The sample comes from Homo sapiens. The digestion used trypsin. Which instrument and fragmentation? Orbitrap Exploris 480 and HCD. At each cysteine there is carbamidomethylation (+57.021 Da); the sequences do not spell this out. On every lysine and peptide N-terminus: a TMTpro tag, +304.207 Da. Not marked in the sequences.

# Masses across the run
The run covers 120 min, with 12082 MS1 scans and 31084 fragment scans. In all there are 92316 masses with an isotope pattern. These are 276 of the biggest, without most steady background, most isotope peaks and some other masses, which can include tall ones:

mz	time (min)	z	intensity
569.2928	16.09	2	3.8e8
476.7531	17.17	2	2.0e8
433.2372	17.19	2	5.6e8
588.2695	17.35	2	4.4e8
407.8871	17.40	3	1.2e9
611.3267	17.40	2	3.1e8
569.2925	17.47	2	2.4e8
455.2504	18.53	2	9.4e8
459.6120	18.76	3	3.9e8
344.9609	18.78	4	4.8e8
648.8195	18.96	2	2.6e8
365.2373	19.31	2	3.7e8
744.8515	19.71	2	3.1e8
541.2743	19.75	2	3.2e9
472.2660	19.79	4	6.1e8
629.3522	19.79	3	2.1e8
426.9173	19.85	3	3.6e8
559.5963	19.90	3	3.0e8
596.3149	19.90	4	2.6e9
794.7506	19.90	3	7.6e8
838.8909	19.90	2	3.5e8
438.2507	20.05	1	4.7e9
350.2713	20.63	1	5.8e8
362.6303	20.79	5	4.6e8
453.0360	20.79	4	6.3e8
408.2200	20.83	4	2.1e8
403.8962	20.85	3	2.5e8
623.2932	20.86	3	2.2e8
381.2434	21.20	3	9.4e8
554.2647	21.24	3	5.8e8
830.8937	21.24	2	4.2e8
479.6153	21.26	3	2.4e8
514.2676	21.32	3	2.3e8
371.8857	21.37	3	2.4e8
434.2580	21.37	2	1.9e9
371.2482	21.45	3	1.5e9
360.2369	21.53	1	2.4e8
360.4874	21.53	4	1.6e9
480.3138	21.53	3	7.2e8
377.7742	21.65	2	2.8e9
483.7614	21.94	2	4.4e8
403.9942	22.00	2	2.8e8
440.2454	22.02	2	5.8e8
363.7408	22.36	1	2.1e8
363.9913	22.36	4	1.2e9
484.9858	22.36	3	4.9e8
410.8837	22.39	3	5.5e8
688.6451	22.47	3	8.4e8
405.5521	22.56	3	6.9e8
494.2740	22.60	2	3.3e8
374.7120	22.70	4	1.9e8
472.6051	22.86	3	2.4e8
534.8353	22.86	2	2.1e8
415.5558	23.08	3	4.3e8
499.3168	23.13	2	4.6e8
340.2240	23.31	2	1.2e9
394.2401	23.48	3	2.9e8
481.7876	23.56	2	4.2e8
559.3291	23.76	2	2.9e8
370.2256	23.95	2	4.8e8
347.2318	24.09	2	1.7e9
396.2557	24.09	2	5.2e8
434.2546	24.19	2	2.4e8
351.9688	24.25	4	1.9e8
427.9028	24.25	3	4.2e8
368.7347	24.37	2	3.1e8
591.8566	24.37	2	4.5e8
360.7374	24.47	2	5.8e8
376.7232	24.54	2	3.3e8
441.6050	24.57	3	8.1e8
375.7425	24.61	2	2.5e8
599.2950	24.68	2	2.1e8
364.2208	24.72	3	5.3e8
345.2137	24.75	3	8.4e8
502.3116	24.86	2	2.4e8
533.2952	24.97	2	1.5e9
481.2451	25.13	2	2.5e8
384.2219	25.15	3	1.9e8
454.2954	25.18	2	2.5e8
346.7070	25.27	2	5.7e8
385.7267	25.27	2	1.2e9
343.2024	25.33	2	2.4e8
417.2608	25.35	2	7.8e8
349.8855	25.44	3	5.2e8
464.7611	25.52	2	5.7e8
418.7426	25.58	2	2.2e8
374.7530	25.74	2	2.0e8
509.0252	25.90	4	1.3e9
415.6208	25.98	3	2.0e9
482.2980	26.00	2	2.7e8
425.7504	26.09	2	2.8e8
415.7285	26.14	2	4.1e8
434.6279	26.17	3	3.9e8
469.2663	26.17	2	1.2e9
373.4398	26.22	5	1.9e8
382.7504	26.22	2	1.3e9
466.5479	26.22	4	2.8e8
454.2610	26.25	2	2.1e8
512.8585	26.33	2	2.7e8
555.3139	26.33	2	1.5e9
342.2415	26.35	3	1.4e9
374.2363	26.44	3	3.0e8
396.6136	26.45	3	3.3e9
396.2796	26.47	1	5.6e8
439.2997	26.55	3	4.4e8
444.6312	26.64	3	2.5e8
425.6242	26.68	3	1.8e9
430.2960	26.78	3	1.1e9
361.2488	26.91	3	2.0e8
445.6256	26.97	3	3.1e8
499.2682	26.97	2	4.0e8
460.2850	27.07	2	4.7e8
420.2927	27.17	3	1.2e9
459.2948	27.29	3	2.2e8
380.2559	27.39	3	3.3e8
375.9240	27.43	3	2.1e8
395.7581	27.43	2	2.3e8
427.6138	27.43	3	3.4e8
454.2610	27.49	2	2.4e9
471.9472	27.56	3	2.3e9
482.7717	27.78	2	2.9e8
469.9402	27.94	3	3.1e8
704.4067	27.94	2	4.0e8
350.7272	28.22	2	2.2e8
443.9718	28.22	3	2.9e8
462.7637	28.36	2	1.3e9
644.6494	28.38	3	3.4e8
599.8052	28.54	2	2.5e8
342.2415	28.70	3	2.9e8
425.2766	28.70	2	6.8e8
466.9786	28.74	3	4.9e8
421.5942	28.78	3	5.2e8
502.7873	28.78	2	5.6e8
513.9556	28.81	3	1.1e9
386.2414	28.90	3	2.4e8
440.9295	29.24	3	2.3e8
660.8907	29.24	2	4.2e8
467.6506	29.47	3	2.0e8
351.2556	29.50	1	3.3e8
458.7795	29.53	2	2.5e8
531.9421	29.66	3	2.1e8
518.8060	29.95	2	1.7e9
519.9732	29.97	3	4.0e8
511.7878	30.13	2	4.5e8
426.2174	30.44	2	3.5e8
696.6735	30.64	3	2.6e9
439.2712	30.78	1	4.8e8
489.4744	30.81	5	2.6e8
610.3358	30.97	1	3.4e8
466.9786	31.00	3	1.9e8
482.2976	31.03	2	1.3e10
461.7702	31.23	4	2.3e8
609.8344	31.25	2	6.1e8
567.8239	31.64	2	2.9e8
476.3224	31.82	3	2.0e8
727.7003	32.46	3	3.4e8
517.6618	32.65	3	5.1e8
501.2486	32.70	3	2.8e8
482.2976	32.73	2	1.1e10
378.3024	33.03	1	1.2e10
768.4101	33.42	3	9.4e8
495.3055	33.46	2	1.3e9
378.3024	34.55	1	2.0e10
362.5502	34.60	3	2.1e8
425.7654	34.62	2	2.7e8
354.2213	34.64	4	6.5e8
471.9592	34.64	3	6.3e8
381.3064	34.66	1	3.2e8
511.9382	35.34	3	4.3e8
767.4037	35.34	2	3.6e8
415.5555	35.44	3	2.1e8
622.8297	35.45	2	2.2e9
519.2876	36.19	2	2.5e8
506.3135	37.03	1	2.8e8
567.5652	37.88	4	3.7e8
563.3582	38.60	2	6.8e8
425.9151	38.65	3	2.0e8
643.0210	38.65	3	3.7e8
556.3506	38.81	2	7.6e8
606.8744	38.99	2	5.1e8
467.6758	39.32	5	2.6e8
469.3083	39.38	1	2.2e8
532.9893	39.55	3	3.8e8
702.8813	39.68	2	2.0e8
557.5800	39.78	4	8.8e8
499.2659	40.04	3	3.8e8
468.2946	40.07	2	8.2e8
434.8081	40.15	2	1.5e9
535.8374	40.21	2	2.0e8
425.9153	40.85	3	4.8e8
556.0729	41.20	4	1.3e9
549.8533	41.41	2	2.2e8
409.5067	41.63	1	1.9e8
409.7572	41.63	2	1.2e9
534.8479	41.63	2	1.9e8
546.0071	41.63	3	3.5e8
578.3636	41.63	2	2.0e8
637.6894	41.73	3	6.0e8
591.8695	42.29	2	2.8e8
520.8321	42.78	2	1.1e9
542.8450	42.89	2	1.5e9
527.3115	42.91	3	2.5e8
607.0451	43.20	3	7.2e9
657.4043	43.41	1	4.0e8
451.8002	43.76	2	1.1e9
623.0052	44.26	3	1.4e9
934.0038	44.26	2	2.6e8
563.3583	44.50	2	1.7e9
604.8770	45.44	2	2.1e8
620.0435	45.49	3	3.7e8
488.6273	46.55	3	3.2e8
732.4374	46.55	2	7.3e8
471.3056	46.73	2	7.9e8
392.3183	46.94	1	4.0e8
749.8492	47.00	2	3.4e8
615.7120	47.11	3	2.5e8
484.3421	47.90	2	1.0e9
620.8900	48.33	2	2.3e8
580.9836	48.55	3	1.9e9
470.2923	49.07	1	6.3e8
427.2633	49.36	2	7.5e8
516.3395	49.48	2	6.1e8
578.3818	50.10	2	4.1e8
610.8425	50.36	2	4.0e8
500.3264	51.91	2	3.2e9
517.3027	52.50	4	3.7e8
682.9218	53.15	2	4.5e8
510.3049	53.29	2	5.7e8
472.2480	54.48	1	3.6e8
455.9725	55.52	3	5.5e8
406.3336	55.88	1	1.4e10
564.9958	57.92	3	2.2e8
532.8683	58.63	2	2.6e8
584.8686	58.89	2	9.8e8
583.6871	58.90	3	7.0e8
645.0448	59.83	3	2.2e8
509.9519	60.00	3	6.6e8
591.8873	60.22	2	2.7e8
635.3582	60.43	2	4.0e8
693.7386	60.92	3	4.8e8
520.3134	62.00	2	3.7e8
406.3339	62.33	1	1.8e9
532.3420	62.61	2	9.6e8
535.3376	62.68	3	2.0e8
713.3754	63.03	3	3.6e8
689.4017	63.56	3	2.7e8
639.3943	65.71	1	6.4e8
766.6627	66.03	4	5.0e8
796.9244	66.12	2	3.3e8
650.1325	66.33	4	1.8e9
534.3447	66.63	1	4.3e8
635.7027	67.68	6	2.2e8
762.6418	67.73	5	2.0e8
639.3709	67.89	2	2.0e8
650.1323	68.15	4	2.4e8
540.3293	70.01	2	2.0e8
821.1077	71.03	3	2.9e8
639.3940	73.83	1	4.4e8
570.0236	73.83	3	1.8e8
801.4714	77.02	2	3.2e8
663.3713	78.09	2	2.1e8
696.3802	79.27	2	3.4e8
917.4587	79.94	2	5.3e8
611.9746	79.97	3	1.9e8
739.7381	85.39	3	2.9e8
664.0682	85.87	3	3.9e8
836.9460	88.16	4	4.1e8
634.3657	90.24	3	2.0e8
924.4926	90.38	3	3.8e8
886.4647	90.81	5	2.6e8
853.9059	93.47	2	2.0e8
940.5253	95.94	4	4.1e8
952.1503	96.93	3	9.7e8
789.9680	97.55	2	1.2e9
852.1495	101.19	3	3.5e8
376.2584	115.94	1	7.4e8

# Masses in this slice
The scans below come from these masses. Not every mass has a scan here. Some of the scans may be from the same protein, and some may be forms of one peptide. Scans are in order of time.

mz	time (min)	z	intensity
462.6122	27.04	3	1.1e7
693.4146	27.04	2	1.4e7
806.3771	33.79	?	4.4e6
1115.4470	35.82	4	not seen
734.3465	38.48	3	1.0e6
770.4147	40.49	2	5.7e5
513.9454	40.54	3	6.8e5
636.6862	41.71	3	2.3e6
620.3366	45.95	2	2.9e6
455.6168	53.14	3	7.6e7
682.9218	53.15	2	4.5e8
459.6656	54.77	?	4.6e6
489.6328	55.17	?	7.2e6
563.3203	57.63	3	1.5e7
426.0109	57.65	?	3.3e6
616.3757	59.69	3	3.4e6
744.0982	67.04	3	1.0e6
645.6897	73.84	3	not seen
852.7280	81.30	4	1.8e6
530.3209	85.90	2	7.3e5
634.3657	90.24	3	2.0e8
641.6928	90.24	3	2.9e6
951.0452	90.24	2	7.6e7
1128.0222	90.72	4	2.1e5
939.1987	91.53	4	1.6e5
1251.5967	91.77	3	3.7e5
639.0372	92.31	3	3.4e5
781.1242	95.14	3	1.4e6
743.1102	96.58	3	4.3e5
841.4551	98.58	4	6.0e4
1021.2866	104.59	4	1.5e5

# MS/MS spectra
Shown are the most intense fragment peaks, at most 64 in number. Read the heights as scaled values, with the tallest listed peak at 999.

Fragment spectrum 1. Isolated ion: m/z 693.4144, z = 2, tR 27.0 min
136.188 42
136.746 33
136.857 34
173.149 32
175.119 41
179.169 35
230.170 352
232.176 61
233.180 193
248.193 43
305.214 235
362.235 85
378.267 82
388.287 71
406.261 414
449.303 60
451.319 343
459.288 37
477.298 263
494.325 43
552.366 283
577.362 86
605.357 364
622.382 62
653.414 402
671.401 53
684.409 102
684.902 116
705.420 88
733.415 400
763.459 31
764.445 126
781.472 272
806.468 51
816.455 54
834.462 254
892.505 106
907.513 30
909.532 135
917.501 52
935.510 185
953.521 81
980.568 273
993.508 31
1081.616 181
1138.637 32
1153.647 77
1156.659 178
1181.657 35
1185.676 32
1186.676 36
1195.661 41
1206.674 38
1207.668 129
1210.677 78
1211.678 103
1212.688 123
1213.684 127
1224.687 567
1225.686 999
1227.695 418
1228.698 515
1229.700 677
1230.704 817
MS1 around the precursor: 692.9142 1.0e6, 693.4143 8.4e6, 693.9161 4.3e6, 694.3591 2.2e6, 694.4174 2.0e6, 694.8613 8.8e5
Peak annotations:
  451.319 y1 +K
  552.366 y2 +T
  653.414 y3 +T
  781.472 y4 +Q
  909.532 y5 +Q
  980.568 y6 +A
  406.261 b1 +T
  477.298 b2 +A
  605.357 b3 +Q
  733.415 b4 +Q
  834.462 b5 +T
  935.510 b6 +T
  763.459 y4-H2O
  764.445 y4-NH3
  892.505 y5-NH3
  459.288 b2-H2O
  816.455 b5-H2O
  917.501 b6-H2O
  378.267 a1
  449.303 a2
  577.362 a3
  705.420 a4
  806.468 a5
  907.513 a6
  684.409 precursor-H2O^2
  684.902 precursor-NH3^2
  305.214 intact tag
Sequences that fit:
* TAQQTTK: confident
Protein: Fibronectin (FN1, P02751)

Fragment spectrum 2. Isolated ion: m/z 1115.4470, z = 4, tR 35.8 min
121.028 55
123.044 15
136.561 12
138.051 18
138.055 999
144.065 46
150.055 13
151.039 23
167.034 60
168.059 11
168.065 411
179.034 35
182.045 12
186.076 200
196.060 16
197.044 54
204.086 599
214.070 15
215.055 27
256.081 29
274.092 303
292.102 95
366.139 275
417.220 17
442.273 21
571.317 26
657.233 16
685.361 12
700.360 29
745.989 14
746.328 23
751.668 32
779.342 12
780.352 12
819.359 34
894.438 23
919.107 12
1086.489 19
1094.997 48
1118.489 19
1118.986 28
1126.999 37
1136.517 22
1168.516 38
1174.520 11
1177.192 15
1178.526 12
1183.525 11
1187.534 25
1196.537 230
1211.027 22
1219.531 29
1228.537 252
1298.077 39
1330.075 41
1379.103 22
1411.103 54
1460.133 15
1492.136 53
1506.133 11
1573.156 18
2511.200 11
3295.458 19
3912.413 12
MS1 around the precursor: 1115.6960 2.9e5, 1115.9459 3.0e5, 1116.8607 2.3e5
Peak annotations:
  417.220 y4
  442.273 b1 +H
  571.317 b2 +E
  700.360 b3 +E
  894.438 b5 +GH
  138.055 HexNAc fragment oxonium
  144.065 HexNAc fragment oxonium
  168.065 HexNAc-2H2O oxonium
  186.076 HexNAc-H2O oxonium
  204.086 HexNAc oxonium
  274.092 NeuAc-H2O oxonium
  292.102 NeuAc oxonium
  366.139 HexHexNAc oxonium
  657.233 HexHexNAcNeuAc oxonium
  751.668 Y0^3
  819.359 Y1^3
  1126.999 Y0^2
  1228.537 Y1^2
  1330.075 Y2^2
  1411.103 Y3^2
  1492.136 Y4^2
  1573.156 Y5^2
Sequences that fit:
* HEEGHM[Oxidation]LN[Glycan:HexNAc4Hex5NeuAc2]CTCFGQGR selected as M+1: fairly confident
Protein: Fibronectin (FN1, P02751)

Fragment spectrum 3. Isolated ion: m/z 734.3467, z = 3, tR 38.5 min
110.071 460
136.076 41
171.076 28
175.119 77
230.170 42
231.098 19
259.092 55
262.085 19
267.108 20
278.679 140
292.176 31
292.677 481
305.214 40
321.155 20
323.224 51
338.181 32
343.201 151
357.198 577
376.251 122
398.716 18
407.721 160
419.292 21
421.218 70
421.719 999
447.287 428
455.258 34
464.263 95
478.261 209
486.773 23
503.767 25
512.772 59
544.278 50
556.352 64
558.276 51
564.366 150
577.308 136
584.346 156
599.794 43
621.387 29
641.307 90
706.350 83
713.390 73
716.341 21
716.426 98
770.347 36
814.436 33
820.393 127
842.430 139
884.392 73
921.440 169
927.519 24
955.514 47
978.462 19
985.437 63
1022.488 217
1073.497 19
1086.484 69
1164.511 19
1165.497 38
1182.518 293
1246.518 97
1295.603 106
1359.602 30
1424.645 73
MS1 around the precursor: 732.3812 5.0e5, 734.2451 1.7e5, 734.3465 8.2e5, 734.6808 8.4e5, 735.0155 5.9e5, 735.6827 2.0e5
Peak annotations:
  175.119 y1 +R
  338.181 y2 +Y
  641.307 y5 +GVM[Oxidation]
  321.155 y5^2
  770.347 y6 +E
  884.392 y7 +N
  985.437 y8 +T
  1086.484 y9 +T
  1246.518 y10 +C
  1359.602 y11 +I
  376.251 b1 +A
  447.287 b2 +A
  584.346 b3 +H
  292.677 b3^2
  713.390 b4 +E
  357.198 b4^2
  842.430 b5 +E
  421.719 b5^2
  955.514 b6 +I
  478.261 b6^2
  558.276 b7^2 +C
  716.341 b10^2 +TTN
  421.218 y3-CH4SO
  577.308 y5-CH4SO
  706.350 y6-CH4SO
  820.393 y7-CH4SO
  921.440 y8-CH4SO
  1022.488 y9-CH4SO
  1182.518 y10-CH4SO
  1295.603 y11-CH4SO
  1424.645 y12-CH4SO
  599.794 b8-H2O^2
  419.292 a2
  556.352 a3
  814.436 a5
  927.519 a6
  231.098 EE-CO internal
  259.092 EE internal
  262.085 CT internal
  267.108 HE internal
  110.071 imm(H)
  136.076 imm(Y)
  305.214 intact tag
Sequences that fit:
* AAHEEICTTNEGVM[Oxidation]YR: confident
Protein: Fibronectin (FN1, P02751)

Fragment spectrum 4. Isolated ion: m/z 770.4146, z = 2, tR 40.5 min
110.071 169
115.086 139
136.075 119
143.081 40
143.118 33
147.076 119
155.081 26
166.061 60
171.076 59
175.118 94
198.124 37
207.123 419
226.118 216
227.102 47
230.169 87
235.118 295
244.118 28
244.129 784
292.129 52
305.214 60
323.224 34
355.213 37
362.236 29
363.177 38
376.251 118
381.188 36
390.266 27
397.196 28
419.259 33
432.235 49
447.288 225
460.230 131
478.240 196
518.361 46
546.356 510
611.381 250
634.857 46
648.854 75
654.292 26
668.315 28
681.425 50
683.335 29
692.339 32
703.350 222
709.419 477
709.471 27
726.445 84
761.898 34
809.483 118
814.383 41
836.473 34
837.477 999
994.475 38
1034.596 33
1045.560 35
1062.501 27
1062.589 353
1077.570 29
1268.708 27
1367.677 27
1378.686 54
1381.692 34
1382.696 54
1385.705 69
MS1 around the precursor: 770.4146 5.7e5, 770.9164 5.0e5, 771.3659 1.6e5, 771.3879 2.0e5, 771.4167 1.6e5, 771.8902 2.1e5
Peak annotations:
  147.076 y1 +Q
  244.129 y2 +P
  381.188 y3 +H
  478.240 y4 +P
  703.350 y6 +PQ
  994.475 y8 +YQ
  376.251 b1 +A
  447.288 b2 +A
  546.356 b3 +V
  709.419 b4 +Y
  837.477 b5 +Q
  1062.589 b7 +PQ
  648.854 b9^2 +PH
  226.118 y2-H2O
  227.102 y2-NH3
  363.177 y3-H2O
  460.230 y4-H2O
  814.383 y7-NH3
  1045.560 b7-NH3
  518.361 a3
  681.425 a4
  809.483 a5
  1034.596 a7
  761.898 precursor-NH3^2
  207.123 PH-CO internal
  235.118 PH internal
  292.129 YQ internal
  110.071 imm(H)
  136.075 imm(Y)
  305.214 intact tag
Sequences that fit:
* AAVYQPQPHPQ: confident
Protein: Fibronectin (FN1, P02751)

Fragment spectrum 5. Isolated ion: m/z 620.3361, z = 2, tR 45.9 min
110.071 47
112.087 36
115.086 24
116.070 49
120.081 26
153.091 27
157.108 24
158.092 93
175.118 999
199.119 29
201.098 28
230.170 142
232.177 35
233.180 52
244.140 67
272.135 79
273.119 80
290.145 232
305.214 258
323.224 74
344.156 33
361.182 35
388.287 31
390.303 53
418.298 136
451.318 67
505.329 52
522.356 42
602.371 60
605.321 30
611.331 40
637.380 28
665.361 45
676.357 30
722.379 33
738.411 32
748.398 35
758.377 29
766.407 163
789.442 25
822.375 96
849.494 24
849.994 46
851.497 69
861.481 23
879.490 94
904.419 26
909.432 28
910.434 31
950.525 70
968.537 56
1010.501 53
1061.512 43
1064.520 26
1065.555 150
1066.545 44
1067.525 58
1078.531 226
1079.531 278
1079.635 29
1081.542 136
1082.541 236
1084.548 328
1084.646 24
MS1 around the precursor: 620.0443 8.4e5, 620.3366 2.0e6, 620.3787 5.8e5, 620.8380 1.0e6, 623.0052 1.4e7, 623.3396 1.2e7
Peak annotations:
  175.118 y1 +R
  290.145 y2 +N[Deamidated]
  361.182 y3 +A
  822.375 y7
  418.298 b1 +I
  505.329 b2 +S
  665.361 b3 +C
  766.407 b4 +T
  879.490 b5 +I
  950.525 b6 +A
  1065.555 b7 +N[Deamidated]
  157.108 y1-H2O
  158.092 y1-NH3
  272.135 y2-H2O
  273.119 y2-NH3
  344.156 y3-NH3
  748.398 b4-H2O
  861.481 b5-H2O
  390.303 a1
  738.411 a4
  851.497 a5
  611.331 precursor-H2O^2
  112.087 imm(R-NH3)
  305.214 intact tag
Sequences that fit:
* ISCTIAN[Deamidated]R: confident
Protein: Fibronectin (FN1, P02751)

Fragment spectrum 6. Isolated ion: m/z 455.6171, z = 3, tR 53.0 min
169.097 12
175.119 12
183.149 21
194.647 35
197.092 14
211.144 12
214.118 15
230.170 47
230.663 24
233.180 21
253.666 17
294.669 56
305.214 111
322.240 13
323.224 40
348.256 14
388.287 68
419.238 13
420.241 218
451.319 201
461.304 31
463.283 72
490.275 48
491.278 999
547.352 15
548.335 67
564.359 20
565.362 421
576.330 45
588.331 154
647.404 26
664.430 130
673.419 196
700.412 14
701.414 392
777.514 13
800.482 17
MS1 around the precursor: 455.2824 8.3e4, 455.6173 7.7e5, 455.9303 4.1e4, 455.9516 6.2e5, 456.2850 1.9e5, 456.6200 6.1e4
Peak annotations:
  451.319 y1 +K
  565.362 y2 +N
  664.430 y3 +V
  777.514 y4 +I
  420.241 b1 +D
  491.278 b2 +A
  588.331 b3 +P
  701.414 b4 +I
  800.482 b5 +V
  547.352 y2-H2O
  548.335 y2-NH3
  647.404 y3-NH3
  463.283 a2
  673.419 a4
  169.097 AP internal
  183.149 PI-CO internal
  211.144 PI internal
  214.118 VN internal
  305.214 intact tag
Sequences that fit:
* DAPIVNK: confident
Protein: Fibronectin (FN1, P02751)

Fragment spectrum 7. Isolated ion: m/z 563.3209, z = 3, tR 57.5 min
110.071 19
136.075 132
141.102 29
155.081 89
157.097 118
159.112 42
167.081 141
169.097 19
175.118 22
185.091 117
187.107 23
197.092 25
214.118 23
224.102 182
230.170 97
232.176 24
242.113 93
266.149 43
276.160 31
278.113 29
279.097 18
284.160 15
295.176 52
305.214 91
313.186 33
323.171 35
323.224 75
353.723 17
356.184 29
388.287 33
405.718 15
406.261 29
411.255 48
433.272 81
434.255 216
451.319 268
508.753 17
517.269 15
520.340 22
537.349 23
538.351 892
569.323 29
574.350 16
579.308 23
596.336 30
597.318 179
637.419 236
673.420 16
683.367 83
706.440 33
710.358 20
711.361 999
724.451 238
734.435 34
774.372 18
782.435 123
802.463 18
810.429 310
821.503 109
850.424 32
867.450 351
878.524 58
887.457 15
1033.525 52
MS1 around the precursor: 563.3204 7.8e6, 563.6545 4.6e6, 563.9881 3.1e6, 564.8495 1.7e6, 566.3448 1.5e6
Peak annotations:
  451.319 y1 +K
  538.351 y2 +S
  637.419 y3 +V
  724.451 y4 +S
  821.503 y5 +P
  411.255 y5^2
  878.524 y6 +G
  434.255 b1 +Q[Deamidated]
  597.318 b2 +Y
  711.361 b3 +N
  810.429 b4 +V
  867.450 b5 +G
  520.340 y2-H2O
  706.440 y4-H2O
  353.723 y4-H2O^2
  579.308 b2-H2O
  850.424 b5-NH3
  1033.525 b7-H2O
  406.261 a1
  569.323 a2
  683.367 a3
  782.435 a4
  155.081 GP internal
  157.097 VG internal
  159.112 SV-CO internal
  167.081 PS-H2O internal
  169.097 SV-H2O internal
  185.091 PS internal
  187.107 SV internal
  214.118 NV internal
  224.102 GPS-H2O internal
  242.113 GPS internal
  266.149 PSV-H2O internal
  278.113 YN internal
  284.160 PSV internal
  136.075 imm(Y)
  305.214 intact tag
Sequences that fit:
* Q[Deamidated]YNVGPSVSK: tentative
* QYN[Deamidated]VGPSVSK: tentative
The site of the modification is ambiguous.
Protein: Fibronectin (FN1, P02751)

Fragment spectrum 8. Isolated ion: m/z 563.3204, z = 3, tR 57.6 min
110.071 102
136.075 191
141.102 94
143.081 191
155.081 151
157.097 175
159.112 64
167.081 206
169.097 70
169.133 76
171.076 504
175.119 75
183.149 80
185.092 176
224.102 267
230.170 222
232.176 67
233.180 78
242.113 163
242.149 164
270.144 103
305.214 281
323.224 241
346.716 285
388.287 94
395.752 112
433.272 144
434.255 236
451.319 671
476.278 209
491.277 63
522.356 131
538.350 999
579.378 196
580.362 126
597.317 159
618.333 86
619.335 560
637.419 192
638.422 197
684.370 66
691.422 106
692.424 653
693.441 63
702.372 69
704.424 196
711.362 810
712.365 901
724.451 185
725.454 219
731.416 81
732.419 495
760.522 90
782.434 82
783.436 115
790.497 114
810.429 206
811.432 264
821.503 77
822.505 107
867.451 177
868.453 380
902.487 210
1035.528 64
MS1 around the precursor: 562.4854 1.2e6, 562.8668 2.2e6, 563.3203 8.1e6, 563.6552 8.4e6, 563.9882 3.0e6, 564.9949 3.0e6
Peak annotations:
  451.319 y1 +K
  538.350 y2 +S
  637.419 y3 +V
  724.451 y4 +S
  821.503 y5 +P
  434.255 b1 +Q[Deamidated]
  597.317 b2 +Y
  711.362 b3 +N
  810.429 b4 +V
  867.451 b5 +G
  619.335 y9-NH3^2
  782.434 a4
  224.102 GPS-H2O internal
  242.113 GPS internal
  136.075 imm(Y)
  305.214 intact tag
Sequences that fit:
* Q[Deamidated]YNVGPSVSK: fairly confident
* QYN[Deamidated]VGPSVSK: doubtful
The site of the modification is ambiguous.
Protein: Fibronectin (FN1, P02751)

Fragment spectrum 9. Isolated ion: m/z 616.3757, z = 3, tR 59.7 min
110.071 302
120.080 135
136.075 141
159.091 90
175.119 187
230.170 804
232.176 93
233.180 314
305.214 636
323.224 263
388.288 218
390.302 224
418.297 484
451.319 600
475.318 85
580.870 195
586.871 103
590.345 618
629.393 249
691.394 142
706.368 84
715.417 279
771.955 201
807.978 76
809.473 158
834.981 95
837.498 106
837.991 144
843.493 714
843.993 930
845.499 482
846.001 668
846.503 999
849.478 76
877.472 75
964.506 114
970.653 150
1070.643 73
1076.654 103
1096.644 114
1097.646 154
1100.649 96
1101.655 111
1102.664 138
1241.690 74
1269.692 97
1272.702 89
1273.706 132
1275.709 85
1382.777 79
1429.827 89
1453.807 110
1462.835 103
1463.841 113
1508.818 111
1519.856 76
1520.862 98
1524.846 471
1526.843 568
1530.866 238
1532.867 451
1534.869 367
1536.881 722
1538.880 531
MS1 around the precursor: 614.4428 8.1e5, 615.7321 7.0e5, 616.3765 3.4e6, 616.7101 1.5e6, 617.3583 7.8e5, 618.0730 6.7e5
Peak annotations:
  451.319 y1 +K
  970.653 y3 +SK
  629.393 y5^2 +TW
  1429.827 y7 +GD
  715.417 y7^2
  418.297 b1 +I
  475.318 b2 +G
  590.345 b3 +D
  691.394 b4 +T
  877.472 b5 +W
  964.506 b6 +S
  390.302 a1
  849.478 a5
  159.091 imm(W)
  305.214 intact tag
Sequences that fit:
* IGDTWSKK: confident
Protein: Fibronectin (FN1, P02751)

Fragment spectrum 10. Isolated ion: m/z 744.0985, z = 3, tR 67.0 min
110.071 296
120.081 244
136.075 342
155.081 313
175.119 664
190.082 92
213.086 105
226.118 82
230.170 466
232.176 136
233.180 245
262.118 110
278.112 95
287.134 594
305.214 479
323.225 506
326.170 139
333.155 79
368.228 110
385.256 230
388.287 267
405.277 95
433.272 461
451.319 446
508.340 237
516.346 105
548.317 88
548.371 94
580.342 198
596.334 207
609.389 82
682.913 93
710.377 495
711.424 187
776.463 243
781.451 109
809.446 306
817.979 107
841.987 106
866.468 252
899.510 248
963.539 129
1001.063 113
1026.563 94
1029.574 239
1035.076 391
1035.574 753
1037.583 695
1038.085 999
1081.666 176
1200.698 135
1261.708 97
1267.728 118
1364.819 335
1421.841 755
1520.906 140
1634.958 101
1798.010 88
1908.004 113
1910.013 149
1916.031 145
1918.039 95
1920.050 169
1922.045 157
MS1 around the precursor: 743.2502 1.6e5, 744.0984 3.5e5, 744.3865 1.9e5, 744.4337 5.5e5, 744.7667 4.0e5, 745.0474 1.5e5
Peak annotations: no assignments
Sequences that fit: no confident match

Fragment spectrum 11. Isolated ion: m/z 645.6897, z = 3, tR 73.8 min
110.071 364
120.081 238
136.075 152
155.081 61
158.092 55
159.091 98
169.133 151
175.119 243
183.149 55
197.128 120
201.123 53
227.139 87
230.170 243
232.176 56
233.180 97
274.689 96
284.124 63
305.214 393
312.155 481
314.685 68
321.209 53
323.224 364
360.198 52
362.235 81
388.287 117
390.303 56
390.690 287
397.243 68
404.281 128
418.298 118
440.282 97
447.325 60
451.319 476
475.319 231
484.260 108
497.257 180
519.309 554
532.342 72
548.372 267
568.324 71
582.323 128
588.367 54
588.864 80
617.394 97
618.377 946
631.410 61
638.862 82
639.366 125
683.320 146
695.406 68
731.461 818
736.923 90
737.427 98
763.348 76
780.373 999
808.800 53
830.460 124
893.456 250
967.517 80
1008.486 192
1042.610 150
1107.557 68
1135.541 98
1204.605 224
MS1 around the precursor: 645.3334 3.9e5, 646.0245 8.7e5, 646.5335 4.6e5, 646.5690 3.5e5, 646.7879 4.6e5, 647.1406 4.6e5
Peak annotations:
  175.119 y1 +R
  360.198 y3 +GQ
  497.257 y4 +H
  683.320 y6 +GE
  780.373 y7 +P
  390.690 y7^2
  893.456 y8 +L
  1008.486 y9 +N[Deamidated]
  1107.557 y10 +V
  1204.605 y11 +P
  404.281 b1 +V
  519.309 b2 +D
  618.377 b3 +V
  731.461 b4 +I
  1042.610 b7 +PVN[Deamidated]
  158.092 y1-NH3
  763.348 y7-NH3
  155.081 PG internal
  169.133 PV-CO internal
  197.128 PV internal
  284.124 PGE internal
  312.155 PVN[Deamidated] internal
  110.071 imm(H)
  305.214 intact tag
Sequences that fit:
* VDVIPVN[Deamidated]LPGEHGQR: confident
Protein: Fibronectin (FN1, P02751)

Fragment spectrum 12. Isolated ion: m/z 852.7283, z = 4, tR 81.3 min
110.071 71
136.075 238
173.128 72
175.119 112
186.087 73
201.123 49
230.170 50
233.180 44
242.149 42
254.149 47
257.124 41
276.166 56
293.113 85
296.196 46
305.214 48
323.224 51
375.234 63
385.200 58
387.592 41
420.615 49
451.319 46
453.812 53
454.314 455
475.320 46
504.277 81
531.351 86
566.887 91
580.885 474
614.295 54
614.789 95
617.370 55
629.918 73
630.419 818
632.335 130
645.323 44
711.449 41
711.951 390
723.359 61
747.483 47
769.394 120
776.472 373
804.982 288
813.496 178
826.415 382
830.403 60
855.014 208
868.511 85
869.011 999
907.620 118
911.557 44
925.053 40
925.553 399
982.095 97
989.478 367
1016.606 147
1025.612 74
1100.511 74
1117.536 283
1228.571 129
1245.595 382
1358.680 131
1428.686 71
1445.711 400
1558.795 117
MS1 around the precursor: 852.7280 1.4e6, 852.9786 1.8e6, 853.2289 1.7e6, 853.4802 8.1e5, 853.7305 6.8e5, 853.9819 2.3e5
Peak annotations:
  175.119 y1 +R
  276.166 y2 +T
  375.234 y3 +V
  504.277 y4 +E
  632.335 y5 +Q
  769.394 y6 +H
  385.200 y6^2
  826.415 y7 +G
  989.478 y8 +Y
  1117.536 y9 +Q
  1245.595 y10 +Q
  1358.680 y11 +I
  1445.711 y12 +S
  723.359 y12^2
  1558.795 y13 +I
  475.320 b2 +GL
  907.620 b3 +K
  454.314 b3^2
  531.351 b5^2 +PG
  580.885 b6^2 +V
  630.419 b7^2 +V
  711.951 b8^2 +Y
  776.472 b9^2 +E
  804.982 b10^2 +G
  869.011 b11^2 +Q
  925.553 b12^2 +L
  982.095 b13^2 +I
  1025.612 b14^2 +S
  1100.511 y9-NH3
  1228.571 y10-NH3
  614.295 y10-H2O^2
  614.789 y10-NH3^2
  1428.686 y12-NH3
  1016.606 b14-H2O^2
  173.128 IS-CO internal
  186.087 GQ internal
  201.123 IS internal
  242.149 QL internal
  254.149 PGV internal
  257.124 QQ internal
  293.113 YE internal
  645.323 PGVVYE internal
  110.071 imm(H)
  136.075 imm(Y)
  305.214 intact tag
Sequences that fit:
* GLKPGVVYEGQLISIQQYGHQEVTR: confident
Protein: Fibronectin (FN1, P02751)

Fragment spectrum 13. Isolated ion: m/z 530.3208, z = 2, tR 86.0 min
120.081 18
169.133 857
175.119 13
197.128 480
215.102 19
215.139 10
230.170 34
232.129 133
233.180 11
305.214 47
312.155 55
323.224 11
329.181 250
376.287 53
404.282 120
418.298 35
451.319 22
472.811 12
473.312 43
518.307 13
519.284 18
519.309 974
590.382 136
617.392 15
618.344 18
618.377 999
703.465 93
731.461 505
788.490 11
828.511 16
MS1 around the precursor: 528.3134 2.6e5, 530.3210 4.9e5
Against scan 11, the neutral mass is about 875.42 Da lighter. The peaks in common include scan 11's b1, b2, b3 and b4. Moved by the same mass: that scan's y11 to 329.181 (y3 here).
Peak annotations:
  232.129 y2 +VN
  329.181 y3 +P
  404.282 b1 +V
  519.309 b2 +D
  618.377 b3 +V
  731.461 b4 +I
  828.511 b5 +P
  215.102 y2-NH3
  312.155 y3-NH3
  376.287 a1
  590.382 a3
  703.465 a4
  169.133 PV-CO internal
  197.128 PV internal
  305.214 intact tag
Sequences that fit:
* VDVIPVN: fairly confident
Protein: Fibronectin (FN1, P02751)

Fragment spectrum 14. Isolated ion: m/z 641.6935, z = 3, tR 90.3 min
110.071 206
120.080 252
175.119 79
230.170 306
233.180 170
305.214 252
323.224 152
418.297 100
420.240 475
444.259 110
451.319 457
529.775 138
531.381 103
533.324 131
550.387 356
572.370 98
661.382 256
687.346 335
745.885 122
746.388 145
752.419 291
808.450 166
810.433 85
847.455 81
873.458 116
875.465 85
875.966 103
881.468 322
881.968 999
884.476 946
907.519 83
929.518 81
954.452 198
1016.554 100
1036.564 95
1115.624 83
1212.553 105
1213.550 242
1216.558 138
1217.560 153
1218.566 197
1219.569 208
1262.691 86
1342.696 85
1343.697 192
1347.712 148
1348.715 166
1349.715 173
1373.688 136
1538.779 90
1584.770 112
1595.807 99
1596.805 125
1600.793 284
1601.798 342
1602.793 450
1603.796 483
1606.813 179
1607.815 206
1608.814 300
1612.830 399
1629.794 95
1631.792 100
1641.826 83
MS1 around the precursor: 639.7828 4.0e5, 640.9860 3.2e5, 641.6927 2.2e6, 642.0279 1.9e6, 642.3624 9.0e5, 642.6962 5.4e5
Peak annotations: no assignments
Sequences that fit: none found

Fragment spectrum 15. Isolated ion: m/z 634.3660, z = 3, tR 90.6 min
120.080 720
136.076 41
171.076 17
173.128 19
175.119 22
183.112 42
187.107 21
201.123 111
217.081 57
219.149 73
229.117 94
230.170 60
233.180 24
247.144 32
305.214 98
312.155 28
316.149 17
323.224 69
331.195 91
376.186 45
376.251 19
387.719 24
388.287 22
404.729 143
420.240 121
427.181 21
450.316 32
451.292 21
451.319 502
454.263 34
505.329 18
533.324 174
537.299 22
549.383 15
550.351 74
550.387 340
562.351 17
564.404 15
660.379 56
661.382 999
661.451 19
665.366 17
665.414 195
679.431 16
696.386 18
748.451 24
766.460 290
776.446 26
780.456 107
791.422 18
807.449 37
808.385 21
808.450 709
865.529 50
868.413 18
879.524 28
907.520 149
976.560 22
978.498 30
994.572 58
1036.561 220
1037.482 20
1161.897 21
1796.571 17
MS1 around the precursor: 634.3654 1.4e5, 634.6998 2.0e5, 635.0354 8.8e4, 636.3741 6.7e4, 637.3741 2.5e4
Peak annotations:
  451.319 y1 +K
  550.387 y2 +V
  665.414 y3 +D
  766.460 y4 +T
  865.529 y5 +V
  994.572 y6 +E
  420.240 b1 +D
  533.324 b2 +L
  661.382 b3 +Q
  808.450 b4 +F
  907.520 b5 +V
  1036.561 b6 +E
  748.451 y4-H2O
  976.560 y6-H2O
  791.422 b4-NH3
  505.329 a2
  780.456 a4
  879.524 a5
  173.128 VT-CO internal
  183.112 VT-H2O internal
  201.123 VT internal
  217.081 TD internal
  219.149 FV-CO internal
  229.117 VE internal
  247.144 FV internal
  316.149 VTD internal
  376.186 FVE internal
  120.080 imm(F)
  305.214 intact tag
Sequences that fit:
* DLQFVEVTDVK: confident
Protein: Fibronectin (FN1, P02751)

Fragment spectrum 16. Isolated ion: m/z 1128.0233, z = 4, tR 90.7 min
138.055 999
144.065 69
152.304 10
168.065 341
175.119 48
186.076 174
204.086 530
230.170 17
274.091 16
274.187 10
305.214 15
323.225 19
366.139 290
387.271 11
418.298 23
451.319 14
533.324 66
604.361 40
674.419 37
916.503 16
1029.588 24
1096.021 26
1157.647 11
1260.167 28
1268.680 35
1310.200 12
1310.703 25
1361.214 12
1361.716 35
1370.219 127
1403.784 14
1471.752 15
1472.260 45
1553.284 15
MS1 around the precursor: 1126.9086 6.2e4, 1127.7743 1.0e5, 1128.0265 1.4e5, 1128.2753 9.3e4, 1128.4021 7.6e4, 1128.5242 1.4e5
Peak annotations:
  175.119 y1 +R
  274.187 y2 +V
  387.271 y3 +L
  674.419 y6 +STV
  418.298 b1 +L
  533.324 b2 +D
  604.361 b3 +A
  916.503 b6 +PTN
  1029.588 b7 +L
  1157.647 b8 +Q
  1403.784 b10 +FV
  1361.716 y12-H2O
  138.055 HexNAc fragment oxonium
  144.065 HexNAc fragment oxonium
  168.065 HexNAc-2H2O oxonium
  186.076 HexNAc-H2O oxonium
  204.086 HexNAc oxonium
  366.139 HexHexNAc oxonium
  1268.680 Y0^2
  1370.219 Y1^2
  1471.752 Y2^2
  305.214 intact tag
  1472.260 Y2^2 13C
Sequences that fit:
* LDAPTNLQFVNETDSTVLVR carrying about 1972 Da of N-glycan of unsettled composition, taking the precursor as the M+1 isotope peak: fairly confident
Protein: Fibronectin (FN1, P02751)

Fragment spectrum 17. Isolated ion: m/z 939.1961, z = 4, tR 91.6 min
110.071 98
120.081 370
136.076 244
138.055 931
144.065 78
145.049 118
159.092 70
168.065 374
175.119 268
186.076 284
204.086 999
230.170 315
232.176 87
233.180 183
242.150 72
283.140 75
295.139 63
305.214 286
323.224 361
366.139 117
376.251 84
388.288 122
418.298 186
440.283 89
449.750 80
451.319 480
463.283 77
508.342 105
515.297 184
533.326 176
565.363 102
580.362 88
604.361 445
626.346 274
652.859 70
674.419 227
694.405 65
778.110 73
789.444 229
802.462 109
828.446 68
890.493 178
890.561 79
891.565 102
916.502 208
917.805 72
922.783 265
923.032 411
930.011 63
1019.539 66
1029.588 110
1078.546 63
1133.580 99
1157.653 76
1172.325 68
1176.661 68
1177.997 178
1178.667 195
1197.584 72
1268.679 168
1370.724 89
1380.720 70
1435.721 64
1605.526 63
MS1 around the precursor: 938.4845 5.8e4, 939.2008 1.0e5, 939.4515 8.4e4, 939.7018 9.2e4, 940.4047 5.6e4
Peak annotations: no assignments
Sequences that fit: unassigned

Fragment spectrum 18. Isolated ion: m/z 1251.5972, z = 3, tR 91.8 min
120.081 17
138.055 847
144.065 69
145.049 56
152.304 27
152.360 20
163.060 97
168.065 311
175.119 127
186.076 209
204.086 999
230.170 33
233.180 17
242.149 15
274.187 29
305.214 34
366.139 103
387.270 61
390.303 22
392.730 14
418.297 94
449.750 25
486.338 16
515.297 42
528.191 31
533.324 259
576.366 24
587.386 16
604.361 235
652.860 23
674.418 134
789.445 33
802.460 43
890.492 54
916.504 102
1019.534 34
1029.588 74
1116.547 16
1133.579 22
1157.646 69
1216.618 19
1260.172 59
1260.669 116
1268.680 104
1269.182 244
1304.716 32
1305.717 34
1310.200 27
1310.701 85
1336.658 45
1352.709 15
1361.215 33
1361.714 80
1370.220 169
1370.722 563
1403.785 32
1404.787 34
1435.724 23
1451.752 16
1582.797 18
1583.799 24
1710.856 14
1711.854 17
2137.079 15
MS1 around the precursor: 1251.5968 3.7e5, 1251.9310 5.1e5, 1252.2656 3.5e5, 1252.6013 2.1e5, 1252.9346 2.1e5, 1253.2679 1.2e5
Peak annotations:
  175.119 y1 +R
  274.187 y2 +V
  387.270 y3 +L
  486.338 y4 +V
  587.386 y5 +T
  674.418 y6 +S
  789.445 y7 +D
  890.492 y8 +T
  1019.534 y9 +E
  1133.579 y10 +N
  418.297 b1 +L
  533.324 b2 +D
  604.361 b3 +A
  802.460 b5 +PT
  916.504 b6 +N
  1029.588 b7 +L
  1157.646 b8 +Q
  1304.716 b9 +F
  1403.785 b10 +V
  1116.547 y10-NH3
  1361.714 y12-H2O
  390.303 a1
  576.366 a3
  138.055 HexNAc fragment oxonium
  144.065 HexNAc fragment oxonium
  168.065 HexNAc-2H2O oxonium
  186.076 HexNAc-H2O oxonium
  204.086 HexNAc oxonium
  366.139 HexHexNAc oxonium
  528.191 Hex2HexNAc oxonium
  1268.680 Y0^2
  1370.220 Y1^2
  242.149 LQ internal
  120.081 imm(F)
  305.214 intact tag
  1269.182 Y0^2 13C
  1305.717 b9 13C
  1404.787 b10 13C
Sequences that fit:
* LDAPTNLQFVN[Glycan:HexNAc2Hex5]ETDSTVLVR: fairly confident
Protein: Fibronectin (FN1, P02751)

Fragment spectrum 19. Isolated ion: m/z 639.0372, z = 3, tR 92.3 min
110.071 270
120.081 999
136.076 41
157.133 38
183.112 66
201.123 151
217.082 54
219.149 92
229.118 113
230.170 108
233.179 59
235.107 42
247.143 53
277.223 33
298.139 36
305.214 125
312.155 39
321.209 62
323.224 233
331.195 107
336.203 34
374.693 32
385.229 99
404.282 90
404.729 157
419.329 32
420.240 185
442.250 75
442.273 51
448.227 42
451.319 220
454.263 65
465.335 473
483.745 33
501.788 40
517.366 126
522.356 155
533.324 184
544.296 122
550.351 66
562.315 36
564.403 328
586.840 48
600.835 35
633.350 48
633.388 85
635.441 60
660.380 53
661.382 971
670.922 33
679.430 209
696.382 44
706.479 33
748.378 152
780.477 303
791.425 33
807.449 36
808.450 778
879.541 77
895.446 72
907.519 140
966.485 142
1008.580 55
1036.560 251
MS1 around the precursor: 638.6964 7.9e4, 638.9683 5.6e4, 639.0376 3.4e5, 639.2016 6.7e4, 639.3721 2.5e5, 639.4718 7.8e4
Peak annotations: no assignments
Sequences that fit: unassigned

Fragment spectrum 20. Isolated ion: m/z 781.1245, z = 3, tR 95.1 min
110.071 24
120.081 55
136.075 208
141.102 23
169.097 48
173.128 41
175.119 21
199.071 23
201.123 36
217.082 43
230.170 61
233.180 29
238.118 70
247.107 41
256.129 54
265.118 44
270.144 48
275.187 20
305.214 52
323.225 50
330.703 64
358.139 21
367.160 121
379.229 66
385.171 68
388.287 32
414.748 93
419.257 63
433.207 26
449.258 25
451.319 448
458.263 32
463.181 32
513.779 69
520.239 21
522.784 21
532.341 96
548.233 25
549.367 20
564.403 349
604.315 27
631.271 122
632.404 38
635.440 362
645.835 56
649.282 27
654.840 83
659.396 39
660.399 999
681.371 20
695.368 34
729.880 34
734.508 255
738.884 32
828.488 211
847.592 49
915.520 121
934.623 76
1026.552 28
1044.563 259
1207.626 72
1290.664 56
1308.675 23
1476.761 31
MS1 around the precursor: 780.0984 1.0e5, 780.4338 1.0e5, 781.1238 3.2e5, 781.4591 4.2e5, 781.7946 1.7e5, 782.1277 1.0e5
Peak annotations:
  451.319 y1 +K
  564.403 y2 +I
  635.440 y3 +A
  734.508 y4 +V
  847.592 y5 +L
  934.623 y6 +S
  419.257 b1 +N
  532.341 b2 +L
  660.399 b3 +Q
  828.488 b5 +PA
  915.520 b6 +S
  1044.563 b7 +E
  1207.626 b8 +Y
  1308.675 b9 +T
  1026.552 b7-H2O
  1290.664 b9-H2O
  1476.761 b11-H2O
  632.404 a3
  141.102 PA-CO internal
  169.097 PA internal
  173.128 TV-CO internal
  199.071 SE-H2O internal
  201.123 TV internal
  217.082 SE internal
  238.118 PAS-H2O internal
  247.107 YT-H2O internal
  256.129 PAS internal
  265.118 YT internal
  385.171 PASE internal
  548.233 PASEY internal
  649.282 PASEYT internal
  136.075 imm(Y)
  305.214 intact tag
Sequences that fit:
* NLQPASEYTVSLVAIK: confident
Protein: Fibronectin (FN1, P02751)

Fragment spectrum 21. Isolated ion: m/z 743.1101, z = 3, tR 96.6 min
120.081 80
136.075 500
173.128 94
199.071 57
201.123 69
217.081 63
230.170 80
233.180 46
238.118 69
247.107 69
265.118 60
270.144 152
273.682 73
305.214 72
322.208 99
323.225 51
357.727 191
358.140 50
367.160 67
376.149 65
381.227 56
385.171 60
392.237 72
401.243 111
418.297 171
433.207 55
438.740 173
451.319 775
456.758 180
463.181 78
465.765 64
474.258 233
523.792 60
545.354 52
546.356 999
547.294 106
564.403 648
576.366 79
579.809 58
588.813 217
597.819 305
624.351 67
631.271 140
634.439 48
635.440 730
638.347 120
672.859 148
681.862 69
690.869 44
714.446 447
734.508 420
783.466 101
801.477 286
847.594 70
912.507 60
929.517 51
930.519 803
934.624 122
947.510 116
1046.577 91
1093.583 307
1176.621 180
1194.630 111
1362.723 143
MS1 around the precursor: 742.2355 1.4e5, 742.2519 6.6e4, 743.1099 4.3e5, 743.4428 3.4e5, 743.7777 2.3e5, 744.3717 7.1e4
Against scan 20, the neutral mass is about 114.04 Da lighter. Recurring here: scan 20's y1, y2, y3, y4, y5 and y6. Shifted by that mass: scan 20's b2 to 418.297 (b1 here), b3 to 546.356 (b2 here), b5 to 714.446 (b4 here), b6 to 801.477 (b5 here), b7 to 930.519 (b6 here).
Peak annotations:
  451.319 y1 +K
  564.403 y2 +I
  635.440 y3 +A
  734.508 y4 +V
  847.594 y5 +L
  934.624 y6 +S
  418.297 b1 +L
  546.356 b2 +Q
  714.446 b4 +PA
  801.477 b5 +S
  930.519 b6 +E
  1093.583 b7 +Y
  1194.630 b8 +T
  783.466 b5-H2O
  912.507 b6-H2O
  1176.621 b8-H2O
  1362.723 b10-H2O
  173.128 TV-CO internal
  199.071 SE-H2O internal
  201.123 TV internal
  217.081 SE internal
  247.107 YT-H2O internal
  265.118 YT internal
  385.171 PASE internal
  136.075 imm(Y)
  305.214 intact tag
Sequences that fit:
* LQPASEYTVSLVAIK: confident
Protein: Fibronectin (FN1, P02751)

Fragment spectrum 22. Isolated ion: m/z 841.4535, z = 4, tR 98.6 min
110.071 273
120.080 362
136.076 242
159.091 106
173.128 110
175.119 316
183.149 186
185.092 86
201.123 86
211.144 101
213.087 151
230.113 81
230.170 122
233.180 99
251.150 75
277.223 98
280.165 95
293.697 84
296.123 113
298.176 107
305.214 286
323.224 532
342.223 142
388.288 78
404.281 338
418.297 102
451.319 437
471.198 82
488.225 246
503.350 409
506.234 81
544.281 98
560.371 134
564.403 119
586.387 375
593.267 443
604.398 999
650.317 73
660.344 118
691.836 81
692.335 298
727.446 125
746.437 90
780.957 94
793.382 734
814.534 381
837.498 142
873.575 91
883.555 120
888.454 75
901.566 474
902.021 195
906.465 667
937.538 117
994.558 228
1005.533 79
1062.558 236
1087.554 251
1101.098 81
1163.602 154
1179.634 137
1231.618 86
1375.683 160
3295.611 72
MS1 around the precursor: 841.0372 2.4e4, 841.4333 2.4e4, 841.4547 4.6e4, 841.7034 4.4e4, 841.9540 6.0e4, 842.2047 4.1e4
Peak annotations:
  175.119 y1 +R
  506.234 y3 +W[Oxidation]E
  593.267 y4 +S
  692.335 y5 +V
  793.382 y6 +T
  906.465 y7 +L
  1005.533 y8 +V
  1062.558 y9 +G
  1163.602 y10 +T
  1375.683 y12 +PD
  1231.618 y22^2
  404.281 b1 +V
  503.350 b2 +V
  604.398 b3 +T
  814.534 b5 +PL
  901.566 b6 +S
  780.957 b12^2
  837.498 b13^2 +L
  902.021 b14^2 +E
  937.538 b15^2 +A
  994.558 b16^2 +N
  1179.634 b20^2
  488.225 y3-H2O
  888.454 y7-H2O
  586.387 b3-H2O
  883.555 b6-H2O
  873.575 a6
  173.128 VT-CO internal
  183.149 PL-CO internal
  185.092 SP internal
  201.123 VT internal
  211.144 PL internal
  213.087 PD internal
  251.150 LH internal
  280.165 VTP-H2O internal
  298.176 VTP internal
  660.344 PPTNLH internal
  110.071 imm(H)
  159.091 imm(W)
  305.214 intact tag
Sequences that fit:
* VVTPLSPPTNLHLEANPDTGVLTVSW[Oxidation]ER: leaning
Protein: Fibronectin (FN1, P02751), if the peptide is right

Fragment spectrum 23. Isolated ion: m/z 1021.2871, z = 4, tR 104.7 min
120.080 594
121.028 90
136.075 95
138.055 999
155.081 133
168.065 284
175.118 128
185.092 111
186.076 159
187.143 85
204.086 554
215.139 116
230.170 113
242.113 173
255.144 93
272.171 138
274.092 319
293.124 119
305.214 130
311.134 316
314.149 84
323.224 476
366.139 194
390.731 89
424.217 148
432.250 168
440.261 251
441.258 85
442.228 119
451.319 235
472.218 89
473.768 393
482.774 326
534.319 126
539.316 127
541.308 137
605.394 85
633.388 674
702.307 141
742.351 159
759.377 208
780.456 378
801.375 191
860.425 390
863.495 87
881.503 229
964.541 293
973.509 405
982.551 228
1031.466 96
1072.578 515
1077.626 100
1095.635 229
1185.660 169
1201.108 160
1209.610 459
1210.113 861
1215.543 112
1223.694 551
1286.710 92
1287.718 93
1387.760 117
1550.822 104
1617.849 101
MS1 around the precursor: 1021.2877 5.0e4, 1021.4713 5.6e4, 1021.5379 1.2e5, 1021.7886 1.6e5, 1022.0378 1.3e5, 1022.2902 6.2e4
Peak annotations:
  175.118 y1 +R
  272.171 y2 +P
  440.261 y4 +PA
  541.308 y5 +T
  759.377 y6 +W[Dioxidation]
  860.425 y7 +T
  973.509 y8 +I
  1072.578 y9 +V
  1185.660 y10 +I
  1286.710 y11 +T
  1387.760 y12 +T
  1617.849 y14 +TE
  1209.610 y21^2
  534.319 b3 +ATG
  633.388 b4 +V
  780.456 b5 +F
  881.503 b6 +T
  982.551 b7 +T
  1095.635 b8 +L
  1223.694 b9 +Q
  255.144 y2-NH3
  742.351 y6-NH3
  1201.108 y21-NH3^2
  863.495 b6-H2O
  964.541 b7-H2O
  1077.626 b8-H2O
  605.394 a4
  155.081 PG internal
  187.143 TL-CO internal
  215.139 TL internal
  242.113 PGS internal
  442.228 PGSSI internal
  472.218 PPYN internal
  702.307 PPYNTE internal
  120.080 imm(F)
  136.075 imm(Y)
  305.214 intact tag
  1210.113 y21^2 13C
  1287.718 y11 13C
Sequences that fit:
* ATGVFTTLQPGSSIPPYNTEVTETTIVITW[Dioxidation]TPAPR: fairly confident
Protein: Fibronectin (FN1, P02751)

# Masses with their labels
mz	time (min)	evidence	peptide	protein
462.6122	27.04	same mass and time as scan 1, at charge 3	TAQQTTK	FN1
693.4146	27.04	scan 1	TAQQTTK	FN1
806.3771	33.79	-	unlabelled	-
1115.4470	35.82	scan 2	HEEGHM[Oxidation]LN[Glycan:HexNAc4Hex5NeuAc2]CTCFGQGR selected as M+1	FN1
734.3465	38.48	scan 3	AAHEEICTTNEGVM[Oxidation]YR	FN1
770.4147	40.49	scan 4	AAVYQPQPHPQ	FN1
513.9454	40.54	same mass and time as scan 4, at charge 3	AAVYQPQPHPQ	FN1
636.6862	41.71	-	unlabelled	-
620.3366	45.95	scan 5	ISCTIAN[Deamidated]R	FN1
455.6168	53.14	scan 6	DAPIVNK	FN1
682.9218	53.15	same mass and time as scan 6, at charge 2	DAPIVNK	FN1
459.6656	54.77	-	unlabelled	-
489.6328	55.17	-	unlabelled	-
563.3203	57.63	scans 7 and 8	Q[Deamidated]YNVGPSVSK (site uncertain)	FN1
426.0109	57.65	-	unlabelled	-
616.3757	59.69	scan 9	IGDTWSKK	FN1
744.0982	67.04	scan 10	unlabelled	-
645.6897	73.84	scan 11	VDVIPVN[Deamidated]LPGEHGQR	FN1
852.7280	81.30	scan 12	GLKPGVVYEGQLISIQQYGHQEVTR	FN1
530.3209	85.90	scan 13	VDVIPVN	FN1
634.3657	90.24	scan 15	DLQFVEVTDVK	FN1
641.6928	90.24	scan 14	unlabelled	-
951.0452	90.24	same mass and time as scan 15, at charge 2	DLQFVEVTDVK	FN1
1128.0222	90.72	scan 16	LDAPTNLQFVNETDSTVLVR carrying about 1972 Da of N-glycan of unsettled composition, taking the precursor as the M+1 isotope peak	FN1
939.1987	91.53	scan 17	unlabelled	-
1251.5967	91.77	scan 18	LDAPTNLQFVN[Glycan:HexNAc2Hex5]ETDSTVLVR	FN1
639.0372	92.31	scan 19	unlabelled	-
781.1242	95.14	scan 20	NLQPASEYTVSLVAIK	FN1
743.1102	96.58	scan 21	LQPASEYTVSLVAIK	FN1
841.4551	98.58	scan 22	VVTPLSPPTNLHLEANPDTGVLTVSW[Oxidation]ER (uncertain)	FN1, if the peptide is right
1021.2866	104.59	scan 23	ATGVFTTLQPGSSIPPYNTEVTETTIVITW[Dioxidation]TPAPR	FN1

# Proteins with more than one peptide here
- Scans 1, 2, 3, 4, 5, 6, 7, 8, 9, 11, 12, 13, 15, 16, 18, 20, 21 and 23: 16 peptides of Fibronectin (FN1, P02751). These scans cover residues 133-140, 242-249, 291-301, 464-479, 535-550, 670-694, 912-922, 939-953, 990-1016, 1041-1050, 1055-1070, 1078-1112 and 1163-1169 of its 2477 residues. Scan 22 may belong here too.